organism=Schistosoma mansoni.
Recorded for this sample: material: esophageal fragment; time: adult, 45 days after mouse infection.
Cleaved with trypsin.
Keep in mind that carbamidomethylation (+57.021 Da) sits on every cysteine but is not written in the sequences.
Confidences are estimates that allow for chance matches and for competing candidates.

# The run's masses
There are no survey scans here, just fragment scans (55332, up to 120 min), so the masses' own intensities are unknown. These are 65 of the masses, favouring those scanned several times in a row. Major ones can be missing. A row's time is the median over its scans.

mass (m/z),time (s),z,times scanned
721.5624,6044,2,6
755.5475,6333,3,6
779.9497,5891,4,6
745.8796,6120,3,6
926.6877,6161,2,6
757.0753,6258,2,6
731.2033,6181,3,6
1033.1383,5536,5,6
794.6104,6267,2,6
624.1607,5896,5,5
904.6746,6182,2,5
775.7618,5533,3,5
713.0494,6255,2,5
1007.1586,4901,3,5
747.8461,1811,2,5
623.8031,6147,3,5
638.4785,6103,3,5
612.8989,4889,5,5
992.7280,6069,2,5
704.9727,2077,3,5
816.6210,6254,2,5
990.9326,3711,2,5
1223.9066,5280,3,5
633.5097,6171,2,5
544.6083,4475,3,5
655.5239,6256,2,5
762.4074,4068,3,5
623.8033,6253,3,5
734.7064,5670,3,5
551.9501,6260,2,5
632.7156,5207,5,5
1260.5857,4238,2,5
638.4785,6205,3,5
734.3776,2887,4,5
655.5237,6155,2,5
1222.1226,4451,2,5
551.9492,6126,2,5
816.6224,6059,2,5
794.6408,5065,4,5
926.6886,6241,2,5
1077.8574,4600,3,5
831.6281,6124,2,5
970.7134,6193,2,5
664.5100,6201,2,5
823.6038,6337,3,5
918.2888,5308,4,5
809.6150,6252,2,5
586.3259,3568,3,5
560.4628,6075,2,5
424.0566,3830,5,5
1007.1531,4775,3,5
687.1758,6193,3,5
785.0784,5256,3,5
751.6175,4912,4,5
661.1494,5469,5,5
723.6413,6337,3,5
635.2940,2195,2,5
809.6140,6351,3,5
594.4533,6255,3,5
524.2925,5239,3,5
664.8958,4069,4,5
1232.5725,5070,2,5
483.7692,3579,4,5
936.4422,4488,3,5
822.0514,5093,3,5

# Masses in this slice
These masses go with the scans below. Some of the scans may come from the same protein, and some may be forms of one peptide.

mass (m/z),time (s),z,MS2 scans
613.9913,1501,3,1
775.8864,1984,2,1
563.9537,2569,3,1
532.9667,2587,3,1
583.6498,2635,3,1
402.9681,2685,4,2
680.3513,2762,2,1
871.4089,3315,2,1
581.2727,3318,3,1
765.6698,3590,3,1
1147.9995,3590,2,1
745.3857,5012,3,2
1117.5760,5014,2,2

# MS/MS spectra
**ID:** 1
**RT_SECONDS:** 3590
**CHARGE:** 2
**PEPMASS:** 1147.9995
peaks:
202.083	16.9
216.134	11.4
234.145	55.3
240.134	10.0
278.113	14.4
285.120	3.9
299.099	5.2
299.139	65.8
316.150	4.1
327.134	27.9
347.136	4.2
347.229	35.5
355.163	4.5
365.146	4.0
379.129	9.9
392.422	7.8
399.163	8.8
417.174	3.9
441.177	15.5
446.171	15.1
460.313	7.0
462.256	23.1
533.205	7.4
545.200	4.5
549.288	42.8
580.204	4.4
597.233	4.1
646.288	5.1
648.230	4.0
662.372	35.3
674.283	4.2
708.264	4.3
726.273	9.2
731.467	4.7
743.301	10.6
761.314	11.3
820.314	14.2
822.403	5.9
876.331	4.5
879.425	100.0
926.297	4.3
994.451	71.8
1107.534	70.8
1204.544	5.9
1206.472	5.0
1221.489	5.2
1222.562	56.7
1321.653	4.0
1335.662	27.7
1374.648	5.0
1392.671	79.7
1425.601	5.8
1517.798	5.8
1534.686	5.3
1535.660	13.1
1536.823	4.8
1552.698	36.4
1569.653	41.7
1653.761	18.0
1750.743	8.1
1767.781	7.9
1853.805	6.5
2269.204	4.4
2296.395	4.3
Potential peptides: {"YYNSNTCGLDIDGCLSDLSK": "99%"}
Source protein: Aspartate aminotransferase (A0A3Q0KGY5)
Assignments: [(202.083, "internal-NS"), (216.134, "y2-H2O"), (234.145, "y2"), (278.113, "internal-YN"), (299.139, "a2"), (316.150, "internal-LSD"), (327.134, "b2"), (347.136, "internal-YNS-H2O"), (347.229, "y3"), (365.146, "internal-YNS"), (417.174, "internal-NSNT"), (441.177, "b3"), (446.171, "internal-CGLD"), (462.256, "y4"), (549.288, "y5"), (662.372, "y6"), (726.273, "b6-NH3"), (743.301, "b6"), (822.403, "y7"), (879.425, "y8"), (994.451, "y9"), (1107.534, "y10"), (1204.544, "y11-H2O"), (1222.562, "y11"), (1374.648, "y13-H2O"), (1392.671, "y13"), (1534.686, "y14-H2O"), (1535.660, "y14-NH3"), (1552.698, "y14"), (1767.781, "y16")]
Another precursor seems to contribute: KEAESCDCLQGFQLTHSLGGGTGSGMGTLLISK (3+), giving y4 460.313, y7 731.467, b7 820.314, b10 1221.489

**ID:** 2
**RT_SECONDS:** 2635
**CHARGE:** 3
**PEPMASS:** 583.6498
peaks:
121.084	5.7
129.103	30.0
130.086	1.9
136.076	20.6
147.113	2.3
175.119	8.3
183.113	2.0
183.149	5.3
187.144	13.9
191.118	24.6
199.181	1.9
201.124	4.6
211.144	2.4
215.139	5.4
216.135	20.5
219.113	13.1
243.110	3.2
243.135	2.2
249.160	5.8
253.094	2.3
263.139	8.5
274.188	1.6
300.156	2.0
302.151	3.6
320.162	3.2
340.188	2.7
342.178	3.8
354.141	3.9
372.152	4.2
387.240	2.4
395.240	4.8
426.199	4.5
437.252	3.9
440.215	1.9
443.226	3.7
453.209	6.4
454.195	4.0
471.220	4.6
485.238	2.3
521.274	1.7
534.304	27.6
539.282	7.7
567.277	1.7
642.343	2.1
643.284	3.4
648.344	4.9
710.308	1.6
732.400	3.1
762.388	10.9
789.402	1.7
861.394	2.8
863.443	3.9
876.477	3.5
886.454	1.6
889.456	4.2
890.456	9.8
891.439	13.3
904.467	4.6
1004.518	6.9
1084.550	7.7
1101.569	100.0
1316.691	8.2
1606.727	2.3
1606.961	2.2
Potential peptides: {"FATISKPLENNPYVR": "99%"}
Source protein: Putative sorting and assembly machinery (Sam50) protein (A0A3Q0KSI1)
Assignments: [(136.076, "immonium Y"), (175.119, "y1"), (183.113, "internal-IS-H2O"), (183.149, "internal-PL-CO"), (187.144, "internal-TI-CO"), (191.118, "a2"), (201.124, "internal-IS"), (211.144, "internal-PL"), (215.139, "internal-TI"), (216.135, "internal-SK"), (219.113, "b2"), (243.135, "internal-LE"), (263.139, "internal-YV"), (274.188, "y2"), (302.151, "b3-H2O"), (320.162, "b3"), (340.188, "internal-PLE"), (437.252, "y3"), (471.220, "internal-LENN"), (534.304, "y4"), (648.344, "y5"), (762.388, "y6"), (891.439, "y7"), (1004.518, "y8"), (1101.569, "y9"), (1316.691, "y11")]

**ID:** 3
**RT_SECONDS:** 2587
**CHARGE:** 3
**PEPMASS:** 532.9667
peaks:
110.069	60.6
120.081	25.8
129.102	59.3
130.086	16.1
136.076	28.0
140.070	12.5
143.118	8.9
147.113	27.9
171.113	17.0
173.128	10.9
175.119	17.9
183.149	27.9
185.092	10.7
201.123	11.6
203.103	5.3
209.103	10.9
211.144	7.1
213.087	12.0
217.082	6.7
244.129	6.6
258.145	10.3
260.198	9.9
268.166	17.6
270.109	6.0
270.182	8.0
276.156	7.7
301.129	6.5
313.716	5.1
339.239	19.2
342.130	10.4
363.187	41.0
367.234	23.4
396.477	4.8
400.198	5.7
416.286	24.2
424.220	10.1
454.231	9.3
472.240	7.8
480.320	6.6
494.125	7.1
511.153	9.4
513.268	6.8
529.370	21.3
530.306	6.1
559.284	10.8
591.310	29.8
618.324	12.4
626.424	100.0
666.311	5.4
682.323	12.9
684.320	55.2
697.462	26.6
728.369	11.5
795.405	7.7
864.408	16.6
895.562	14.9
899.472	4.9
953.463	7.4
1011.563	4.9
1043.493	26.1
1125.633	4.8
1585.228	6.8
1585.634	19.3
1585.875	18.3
Potential peptides: {"ETEVKDPTAPLGVLK": "99%"}
Source protein: Putative sorting and assembly machinery (Sam50) protein (A0A3Q0KSI1)
Assignments: [(129.102, "y1-H2O"), (130.086, "y1-NH3"), (147.113, "y1"), (203.103, "a2"), (213.087, "b2-H2O"), (260.198, "y2"), (268.166, "internal-PLG"), (270.182, "internal-LGV"), (313.716, "y6(2+)"), (342.130, "b3-H2O"), (367.234, "internal-PLGV"), (400.198, "b7(2+)"), (416.286, "y4"), (472.240, "internal-EVKD"), (480.320, "internal-PLGVL"), (529.370, "y5"), (591.310, "b11(2+)"), (626.424, "y6"), (684.320, "b6-H2O"), (697.462, "y7"), (895.562, "y9"), (953.463, "b9-H2O")]

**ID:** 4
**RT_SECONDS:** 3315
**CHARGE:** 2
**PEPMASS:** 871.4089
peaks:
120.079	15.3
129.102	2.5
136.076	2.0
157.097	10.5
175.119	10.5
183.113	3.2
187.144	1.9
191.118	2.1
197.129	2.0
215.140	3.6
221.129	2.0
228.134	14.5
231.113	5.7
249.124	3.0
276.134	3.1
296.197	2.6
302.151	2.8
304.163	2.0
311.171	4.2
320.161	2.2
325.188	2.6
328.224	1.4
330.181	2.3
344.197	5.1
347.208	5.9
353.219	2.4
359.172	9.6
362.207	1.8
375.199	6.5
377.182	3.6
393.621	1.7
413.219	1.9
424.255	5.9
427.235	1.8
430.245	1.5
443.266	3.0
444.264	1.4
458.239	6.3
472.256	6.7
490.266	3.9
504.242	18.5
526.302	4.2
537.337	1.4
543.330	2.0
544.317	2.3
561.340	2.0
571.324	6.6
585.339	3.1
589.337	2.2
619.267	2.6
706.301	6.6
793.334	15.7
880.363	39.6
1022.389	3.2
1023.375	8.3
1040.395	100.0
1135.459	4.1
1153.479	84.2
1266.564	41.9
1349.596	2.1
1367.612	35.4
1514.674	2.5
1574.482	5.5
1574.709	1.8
Potential peptides: {"VGAFTLLCSSSDEAER": "99%"}
Source protein: Aspartate aminotransferase (A0A3Q0KGY5)
Assignments: [(120.079, "immonium F"), (129.102, "a2"), (157.097, "b2"), (175.119, "y1"), (187.144, "internal-TL-CO"), (197.129, "internal-TL-H2O"), (215.140, "internal-TL"), (221.129, "internal-FT-CO"), (228.134, "b3"), (231.113, "internal-FT-H2O"), (249.124, "internal-FT"), (276.134, "internal-GAF"), (302.151, "internal-AFT-H2O"), (304.163, "y2"), (320.161, "internal-AFT"), (328.224, "internal-TLL"), (344.197, "internal-FTL-H2O"), (347.208, "a4"), (362.207, "internal-FTL"), (375.199, "b4"), (377.182, "internal-GAFT"), (458.239, "b5-H2O"), (504.242, "y4"), (561.340, "a6"), (571.324, "b6-H2O"), (589.337, "b6"), (619.267, "y5"), (706.301, "y6"), (793.334, "y7"), (880.363, "y8"), (1022.389, "y9-H2O"), (1023.375, "y9-NH3"), (1040.395, "y9"), (1135.459, "y10-H2O"), (1153.479, "y10"), (1266.564, "y11"), (1349.596, "b13-H2O"), (1367.612, "b13"), (1514.674, "y13")]

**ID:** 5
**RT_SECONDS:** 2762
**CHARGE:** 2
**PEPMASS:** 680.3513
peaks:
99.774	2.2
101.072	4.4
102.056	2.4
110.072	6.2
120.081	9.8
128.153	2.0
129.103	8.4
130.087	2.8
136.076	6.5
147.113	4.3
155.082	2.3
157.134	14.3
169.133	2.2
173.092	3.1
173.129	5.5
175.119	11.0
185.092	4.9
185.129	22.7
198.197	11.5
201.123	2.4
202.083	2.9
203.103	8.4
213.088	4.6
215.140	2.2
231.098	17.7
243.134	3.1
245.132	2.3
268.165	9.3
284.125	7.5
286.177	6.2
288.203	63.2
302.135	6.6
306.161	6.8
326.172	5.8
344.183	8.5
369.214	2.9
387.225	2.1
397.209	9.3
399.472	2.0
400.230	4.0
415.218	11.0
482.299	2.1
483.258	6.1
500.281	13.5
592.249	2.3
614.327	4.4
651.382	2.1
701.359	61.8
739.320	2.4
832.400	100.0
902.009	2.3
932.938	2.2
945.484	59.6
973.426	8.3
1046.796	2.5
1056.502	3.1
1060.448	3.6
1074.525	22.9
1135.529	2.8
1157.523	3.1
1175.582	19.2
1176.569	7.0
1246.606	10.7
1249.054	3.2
Potential peptides: {"IATELMSNPDLR": "99%"}
Source protein: Aspartate aminotransferase (A0A3Q0KGY5)
Assignments: [(102.056, "immonium E"), (155.082, "internal-AT-H2O"), (157.134, "a2"), (173.092, "internal-AT"), (175.119, "y1"), (185.092, "internal-PD-CO"), (185.129, "b2"), (202.083, "internal-SN"), (203.103, "internal-TE-CO"), (213.088, "internal-PD"), (215.140, "internal-EL-CO"), (231.098, "internal-TE"), (243.134, "internal-EL"), (245.132, "internal-LM"), (268.165, "b3-H2O"), (284.125, "internal-ATE-H2O"), (286.177, "b3"), (288.203, "y2"), (302.135, "internal-ATE"), (326.172, "internal-PDL"), (344.183, "internal-TEL"), (387.225, "a4"), (397.209, "b4-H2O"), (415.218, "b4"), (483.258, "y4-NH3"), (500.281, "y4"), (614.327, "y5"), (701.359, "y6"), (832.400, "y7"), (945.484, "y8"), (1074.525, "y9"), (1175.582, "y10"), (1246.606, "y11")]

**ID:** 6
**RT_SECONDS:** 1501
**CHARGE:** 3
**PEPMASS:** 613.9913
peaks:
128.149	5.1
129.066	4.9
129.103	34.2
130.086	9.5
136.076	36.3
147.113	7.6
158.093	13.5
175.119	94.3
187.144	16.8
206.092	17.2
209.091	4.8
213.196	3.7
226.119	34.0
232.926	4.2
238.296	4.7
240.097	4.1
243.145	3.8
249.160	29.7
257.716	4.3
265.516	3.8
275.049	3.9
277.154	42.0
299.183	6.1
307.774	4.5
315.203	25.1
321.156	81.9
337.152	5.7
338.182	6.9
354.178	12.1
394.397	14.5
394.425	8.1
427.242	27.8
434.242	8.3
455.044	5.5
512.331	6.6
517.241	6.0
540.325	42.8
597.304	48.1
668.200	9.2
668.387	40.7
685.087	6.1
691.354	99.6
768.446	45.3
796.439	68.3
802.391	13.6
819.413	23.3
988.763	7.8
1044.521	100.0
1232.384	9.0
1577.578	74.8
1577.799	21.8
Potential peptides: no confident match

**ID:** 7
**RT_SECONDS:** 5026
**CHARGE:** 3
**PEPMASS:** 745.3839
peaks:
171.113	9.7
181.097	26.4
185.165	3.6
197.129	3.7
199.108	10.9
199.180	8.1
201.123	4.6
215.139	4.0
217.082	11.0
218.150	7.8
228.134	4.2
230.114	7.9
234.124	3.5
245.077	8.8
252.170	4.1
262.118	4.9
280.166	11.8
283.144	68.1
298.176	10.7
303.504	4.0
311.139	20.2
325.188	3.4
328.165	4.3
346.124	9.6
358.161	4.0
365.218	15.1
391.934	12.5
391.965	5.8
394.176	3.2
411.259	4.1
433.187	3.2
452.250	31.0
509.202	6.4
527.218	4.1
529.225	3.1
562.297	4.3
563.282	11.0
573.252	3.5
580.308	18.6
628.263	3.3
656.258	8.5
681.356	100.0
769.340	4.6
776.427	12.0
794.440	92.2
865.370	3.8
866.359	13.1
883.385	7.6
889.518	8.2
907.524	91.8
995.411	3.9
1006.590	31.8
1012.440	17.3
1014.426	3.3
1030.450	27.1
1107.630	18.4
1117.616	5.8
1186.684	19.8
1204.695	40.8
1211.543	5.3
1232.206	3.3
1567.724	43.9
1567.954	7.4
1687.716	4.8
Potential peptides: {"YFTDELNFPTVLLTQSFAK": "99%"}
Source protein: Aspartate aminotransferase (A0A3Q0KGY5)
Assignments: [(171.113, "internal-PT-CO"), (181.097, "internal-PT-H2O"), (197.129, "internal-LT-H2O"), (199.108, "internal-PT"), (201.123, "y2-NH3"), (215.139, "internal-LT"), (217.082, "internal-TD"), (218.150, "y2"), (228.134, "internal-LN"), (230.114, "internal-TQ"), (234.124, "internal-NF-CO"), (245.077, "internal-DE"), (262.118, "internal-NF"), (280.166, "internal-PTV-H2O"), (283.144, "a2"), (298.176, "internal-PTV"), (311.139, "b2"), (346.124, "internal-TDE"), (358.161, "internal-DEL"), (365.218, "y3"), (394.176, "b3-H2O"), (411.259, "internal-PTVL"), (452.250, "y4"), (509.202, "b4-H2O"), (527.218, "b4"), (562.297, "y5-H2O"), (563.282, "y5-NH3"), (580.308, "y5"), (628.263, "a5"), (656.258, "b5"), (681.356, "y6"), (769.340, "b6"), (776.427, "y7-H2O"), (794.440, "y7"), (865.370, "b7-H2O"), (866.359, "b7-NH3"), (883.385, "b7"), (889.518, "y8-H2O"), (907.524, "y8"), (1006.590, "y9"), (1012.440, "b8-H2O"), (1030.450, "b8"), (1107.630, "y10"), (1186.684, "y11-H2O"), (1204.695, "y11")]

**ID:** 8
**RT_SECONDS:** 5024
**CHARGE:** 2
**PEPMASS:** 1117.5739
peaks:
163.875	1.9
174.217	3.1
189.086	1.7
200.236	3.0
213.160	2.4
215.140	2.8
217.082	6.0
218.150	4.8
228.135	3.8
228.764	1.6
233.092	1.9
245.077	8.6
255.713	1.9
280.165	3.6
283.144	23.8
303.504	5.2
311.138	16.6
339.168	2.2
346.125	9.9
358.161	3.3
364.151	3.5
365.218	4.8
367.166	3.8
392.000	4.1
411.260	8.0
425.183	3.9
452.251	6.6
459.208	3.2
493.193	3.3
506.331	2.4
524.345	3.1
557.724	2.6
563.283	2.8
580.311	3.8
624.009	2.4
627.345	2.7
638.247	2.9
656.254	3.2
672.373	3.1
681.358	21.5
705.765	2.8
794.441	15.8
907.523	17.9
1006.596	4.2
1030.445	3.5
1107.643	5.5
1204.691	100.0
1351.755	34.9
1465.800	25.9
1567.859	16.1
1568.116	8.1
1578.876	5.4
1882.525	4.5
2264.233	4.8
Same neutral mass as scan 7, in a different charge state and at about the same time. Shared peaks include scan 7's y4, y5, y6, y7, y8, y9, y10 and y11.
Potential peptides: {"YFTDELNFPTVLLTQSFAK": "99%"}
Source protein: Aspartate aminotransferase (A0A3Q0KGY5)
Assignments: [(189.086, "internal-TD-CO"), (213.160, "internal-VL"), (215.140, "internal-LT"), (217.082, "internal-TD"), (218.150, "y2"), (228.135, "internal-LN"), (245.077, "internal-DE"), (283.144, "a2"), (311.138, "b2"), (346.125, "internal-TDE"), (358.161, "internal-DEL"), (364.151, "internal-FTD"), (365.218, "y3"), (411.260, "internal-PTVL"), (452.251, "y4"), (459.208, "internal-TDEL"), (493.193, "internal-FTDE"), (524.345, "internal-PTVLL"), (563.283, "y5-NH3"), (580.311, "y5"), (638.247, "b5-H2O"), (656.254, "b5"), (681.358, "y6"), (794.441, "y7"), (907.523, "y8"), (1006.596, "y9"), (1030.445, "b8"), (1107.643, "y10"), (1204.691, "y11"), (1351.755, "y12"), (1465.800, "y13"), (1578.876, "y14")]

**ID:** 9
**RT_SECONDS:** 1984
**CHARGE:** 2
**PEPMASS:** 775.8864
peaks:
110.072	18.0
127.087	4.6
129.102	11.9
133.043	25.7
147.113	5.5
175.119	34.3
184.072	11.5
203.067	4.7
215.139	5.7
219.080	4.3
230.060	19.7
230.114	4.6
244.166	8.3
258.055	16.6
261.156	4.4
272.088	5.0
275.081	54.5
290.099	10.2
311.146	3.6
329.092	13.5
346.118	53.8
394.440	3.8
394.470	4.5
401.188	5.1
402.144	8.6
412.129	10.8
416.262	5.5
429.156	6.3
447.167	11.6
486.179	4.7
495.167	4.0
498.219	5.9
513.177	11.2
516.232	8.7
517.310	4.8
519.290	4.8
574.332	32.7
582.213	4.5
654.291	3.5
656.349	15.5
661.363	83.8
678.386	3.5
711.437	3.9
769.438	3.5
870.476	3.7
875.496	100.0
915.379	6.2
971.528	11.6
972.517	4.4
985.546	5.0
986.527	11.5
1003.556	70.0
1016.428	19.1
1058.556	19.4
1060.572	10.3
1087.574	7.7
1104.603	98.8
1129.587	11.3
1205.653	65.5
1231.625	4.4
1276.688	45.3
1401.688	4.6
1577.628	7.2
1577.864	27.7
Potential peptides: {"CNATTQTISGTGALR": "99%"}
Source protein: Aspartate aminotransferase (A0A3Q0KGY5)
Assignments: [(133.043, "a1"), (175.119, "y1"), (215.139, "internal-TI"), (230.114, "internal-TQ"), (258.055, "b2-NH3"), (275.081, "b2"), (329.092, "b3-NH3"), (346.118, "b3"), (416.262, "y4"), (429.156, "b4-H2O"), (447.167, "b4"), (517.310, "y5"), (574.332, "y6"), (661.363, "y7"), (875.496, "y9"), (985.546, "y10-H2O"), (986.527, "y10-NH3"), (1003.556, "y10"), (1087.574, "y11-NH3"), (1104.603, "y11"), (1205.653, "y12"), (1276.688, "y13")]

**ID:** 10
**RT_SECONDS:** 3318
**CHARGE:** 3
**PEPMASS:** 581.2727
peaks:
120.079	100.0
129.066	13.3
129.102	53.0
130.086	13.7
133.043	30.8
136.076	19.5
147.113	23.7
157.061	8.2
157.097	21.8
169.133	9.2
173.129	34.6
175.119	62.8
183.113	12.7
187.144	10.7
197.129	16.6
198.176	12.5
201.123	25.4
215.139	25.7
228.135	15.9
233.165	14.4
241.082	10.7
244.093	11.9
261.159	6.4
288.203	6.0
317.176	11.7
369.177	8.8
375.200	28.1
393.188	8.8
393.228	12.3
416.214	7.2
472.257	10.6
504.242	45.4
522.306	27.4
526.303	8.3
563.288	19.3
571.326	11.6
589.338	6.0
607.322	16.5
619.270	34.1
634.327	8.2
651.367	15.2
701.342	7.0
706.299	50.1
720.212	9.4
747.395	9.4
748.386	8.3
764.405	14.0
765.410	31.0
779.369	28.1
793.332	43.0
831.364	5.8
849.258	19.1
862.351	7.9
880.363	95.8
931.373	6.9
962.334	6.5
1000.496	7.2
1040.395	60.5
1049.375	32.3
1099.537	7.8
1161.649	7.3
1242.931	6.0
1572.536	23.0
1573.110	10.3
The same neutral mass as scan 4, at another charge and at about the same time. Recurring here: scan 4's b6, y1, y4, y5, y6, y7, y8 and y9.
Potential peptides: {"VGAFTLLCSSSDEAER": "99%"}
Source protein: Aspartate aminotransferase (A0A3Q0KGY5)
Assignments: [(120.079, "immonium F"), (129.066, "internal-GA"), (129.102, "a2"), (133.043, "immonium C(cam)"), (157.097, "b2"), (175.119, "y1"), (187.144, "internal-TL-CO"), (197.129, "internal-TL-H2O"), (215.139, "internal-TL"), (228.135, "b3"), (375.200, "b4"), (504.242, "y4"), (571.326, "b6-H2O"), (589.338, "b6"), (619.270, "y5"), (706.299, "y6"), (793.332, "y7"), (862.351, "y8-H2O"), (880.363, "y8"), (1040.395, "y9")]

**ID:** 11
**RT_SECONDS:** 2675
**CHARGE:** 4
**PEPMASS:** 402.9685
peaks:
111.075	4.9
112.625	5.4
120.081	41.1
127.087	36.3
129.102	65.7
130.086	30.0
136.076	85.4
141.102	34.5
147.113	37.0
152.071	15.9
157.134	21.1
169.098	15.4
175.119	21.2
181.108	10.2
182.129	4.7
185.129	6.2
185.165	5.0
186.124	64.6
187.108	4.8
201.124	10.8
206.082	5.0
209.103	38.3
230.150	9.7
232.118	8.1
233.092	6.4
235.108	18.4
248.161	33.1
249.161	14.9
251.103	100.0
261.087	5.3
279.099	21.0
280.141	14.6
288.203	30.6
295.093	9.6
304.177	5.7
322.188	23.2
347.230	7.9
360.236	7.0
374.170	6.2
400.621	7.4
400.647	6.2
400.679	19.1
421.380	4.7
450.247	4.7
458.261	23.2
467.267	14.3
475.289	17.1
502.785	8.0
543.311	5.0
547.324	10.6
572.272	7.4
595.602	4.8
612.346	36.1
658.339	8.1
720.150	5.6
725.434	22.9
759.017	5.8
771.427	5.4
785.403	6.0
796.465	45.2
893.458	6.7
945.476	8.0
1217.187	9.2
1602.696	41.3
Potential peptides: {"NVDYLAHAIHQVTK": "99%"}
Source protein: Aspartate aminotransferase (A0A3Q0KGY5)
Assignments: [(129.102, "y1-H2O"), (130.086, "y1-NH3"), (136.076, "immonium Y"), (147.113, "y1"), (186.124, "a2"), (230.150, "y2-H2O"), (248.161, "y2"), (280.141, "internal-AHA"), (322.188, "internal-LAH"), (347.230, "y3"), (450.247, "internal-AIHQ"), (458.261, "y4-NH3"), (467.267, "y8(2+)"), (475.289, "y4"), (502.785, "y9(2+)"), (612.346, "y5"), (725.434, "y6"), (796.465, "y7")]

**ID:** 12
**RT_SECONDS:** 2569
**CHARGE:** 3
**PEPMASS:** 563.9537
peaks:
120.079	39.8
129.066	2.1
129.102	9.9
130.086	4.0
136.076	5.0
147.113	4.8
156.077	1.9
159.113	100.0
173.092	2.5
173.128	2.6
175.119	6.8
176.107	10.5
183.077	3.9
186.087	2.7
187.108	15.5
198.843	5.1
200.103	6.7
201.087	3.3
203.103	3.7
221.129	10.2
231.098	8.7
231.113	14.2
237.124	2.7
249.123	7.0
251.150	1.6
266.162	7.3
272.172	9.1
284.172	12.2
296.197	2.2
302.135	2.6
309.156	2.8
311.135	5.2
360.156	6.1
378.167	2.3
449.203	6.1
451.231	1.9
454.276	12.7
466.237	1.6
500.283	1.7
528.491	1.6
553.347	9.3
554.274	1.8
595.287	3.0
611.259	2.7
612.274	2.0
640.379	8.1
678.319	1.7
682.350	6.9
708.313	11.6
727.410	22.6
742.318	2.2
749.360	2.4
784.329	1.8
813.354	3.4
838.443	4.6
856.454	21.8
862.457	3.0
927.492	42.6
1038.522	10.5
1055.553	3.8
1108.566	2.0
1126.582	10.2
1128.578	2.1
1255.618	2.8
Potential peptides: {"SVFTEAQAESSVGLHK": "99%"}
Source protein: Putative sorting and assembly machinery (Sam50) protein (A0A3Q0KSI1)
Assignments: [(120.079, "immonium F"), (129.102, "y1-H2O"), (130.086, "y1-NH3"), (147.113, "y1"), (159.113, "a2"), (173.092, "internal-EA-CO"), (183.077, "internal-EA-H2O"), (187.108, "b2"), (200.103, "internal-AQ"), (201.087, "internal-EA"), (203.103, "internal-TE-CO"), (221.129, "internal-FT-CO"), (231.098, "internal-TE"), (231.113, "internal-FT-H2O"), (249.123, "internal-FT"), (251.150, "internal-LH"), (266.162, "y2-H2O"), (284.172, "y2"), (302.135, "internal-TEA"), (360.156, "internal-FTE-H2O"), (378.167, "internal-FTE"), (449.203, "internal-FTEA"), (454.276, "y4"), (553.347, "y5"), (640.379, "y6"), (727.410, "y7"), (838.443, "y8-H2O"), (856.454, "y8"), (927.492, "y9"), (1038.522, "y10-NH3"), (1055.553, "y10"), (1108.566, "y11-H2O"), (1126.582, "y11"), (1255.618, "y12")]

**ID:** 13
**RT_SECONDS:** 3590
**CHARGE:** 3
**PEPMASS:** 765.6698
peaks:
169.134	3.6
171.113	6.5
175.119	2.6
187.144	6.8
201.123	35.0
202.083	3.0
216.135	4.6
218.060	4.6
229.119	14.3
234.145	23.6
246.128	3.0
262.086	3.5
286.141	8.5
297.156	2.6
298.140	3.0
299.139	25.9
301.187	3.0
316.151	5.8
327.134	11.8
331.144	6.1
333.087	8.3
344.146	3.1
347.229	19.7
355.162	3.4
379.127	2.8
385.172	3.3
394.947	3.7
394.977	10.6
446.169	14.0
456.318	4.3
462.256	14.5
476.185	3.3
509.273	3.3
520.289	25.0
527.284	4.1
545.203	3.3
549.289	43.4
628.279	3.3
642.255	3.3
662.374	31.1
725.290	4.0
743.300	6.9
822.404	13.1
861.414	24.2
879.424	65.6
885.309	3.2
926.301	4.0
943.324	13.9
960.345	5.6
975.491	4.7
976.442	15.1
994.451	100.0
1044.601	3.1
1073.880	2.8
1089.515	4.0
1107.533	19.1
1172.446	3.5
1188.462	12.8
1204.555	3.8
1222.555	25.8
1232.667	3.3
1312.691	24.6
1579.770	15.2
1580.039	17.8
Same neutral mass as scan 1, in a different charge state and at about the same time. Recurring here: scan 1's y4, y5, y6, y7, y8, y9, y10 and y11.
Potential peptides: {"YYNSNTCGLDIDGCLSDLSK": "99%"}
Source protein: Aspartate aminotransferase (A0A3Q0KGY5)
Assignments: [(171.113, "internal-GL"), (201.123, "internal-LS"), (202.083, "internal-NS"), (216.135, "y2-H2O"), (218.060, "internal-CG"), (229.119, "internal-LD"), (234.145, "y2"), (262.086, "internal-TC"), (286.141, "internal-GLD"), (298.140, "internal-LSD-H2O"), (299.139, "a2"), (316.151, "internal-LSD"), (327.134, "b2"), (331.144, "internal-CGL"), (333.087, "internal-DGC"), (344.146, "internal-DID"), (347.229, "y3"), (446.169, "internal-CGLD"), (462.256, "y4"), (476.185, "internal-CLSD"), (549.289, "y5"), (642.255, "b5"), (662.374, "y6"), (725.290, "b6-H2O"), (743.300, "b6"), (822.404, "y7"), (861.414, "y8-H2O"), (879.424, "y8"), (943.324, "b8-NH3"), (960.345, "b8"), (976.442, "y9-H2O"), (994.451, "y9"), (1089.515, "y10-H2O"), (1107.533, "y10"), (1188.462, "b10"), (1204.555, "y11-H2O"), (1222.555, "y11")]

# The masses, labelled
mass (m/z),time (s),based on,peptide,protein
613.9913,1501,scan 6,not assigned,-
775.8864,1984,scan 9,CNATTQTISGTGALR,Aspartate aminotransferase (A0A3Q0KGY5)
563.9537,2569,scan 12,SVFTEAQAESSVGLHK,Putative sorting and assembly machinery (Sam50) protein (A0A3Q0KSI1)
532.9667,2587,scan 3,ETEVKDPTAPLGVLK,Putative sorting and assembly machinery (Sam50) protein (A0A3Q0KSI1)
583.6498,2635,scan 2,FATISKPLENNPYVR,Putative sorting and assembly machinery (Sam50) protein (A0A3Q0KSI1)
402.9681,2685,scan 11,NVDYLAHAIHQVTK,Aspartate aminotransferase (A0A3Q0KGY5)
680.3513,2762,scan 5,IATELMSNPDLR,Aspartate aminotransferase (A0A3Q0KGY5)
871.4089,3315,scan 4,VGAFTLLCSSSDEAER,Aspartate aminotransferase (A0A3Q0KGY5)
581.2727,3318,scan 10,VGAFTLLCSSSDEAER,Aspartate aminotransferase (A0A3Q0KGY5)
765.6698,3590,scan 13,YYNSNTCGLDIDGCLSDLSK,Aspartate aminotransferase (A0A3Q0KGY5)
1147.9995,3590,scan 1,YYNSNTCGLDIDGCLSDLSK,Aspartate aminotransferase (A0A3Q0KGY5)
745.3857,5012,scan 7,YFTDELNFPTVLLTQSFAK,Aspartate aminotransferase (A0A3Q0KGY5)
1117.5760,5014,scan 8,YFTDELNFPTVLLTQSFAK,Aspartate aminotransferase (A0A3Q0KGY5)

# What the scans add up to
- Scans 1, 4, 5, 7, 8, 9, 10, 11 and 13: 6 peptides of Aspartate aminotransferase (A0A3Q0KGY5). These scans cover residues 111-125, 166-185, 248-266, 275-290, 313-324 and 404-417 of its 417 residues.
- Scans 2, 3 and 12: 3 peptides of Putative sorting and assembly machinery (Sam50) protein (A0A3Q0KSI1). These scans cover residues 143-157, 180-195 and 204-218 of its 507 residues.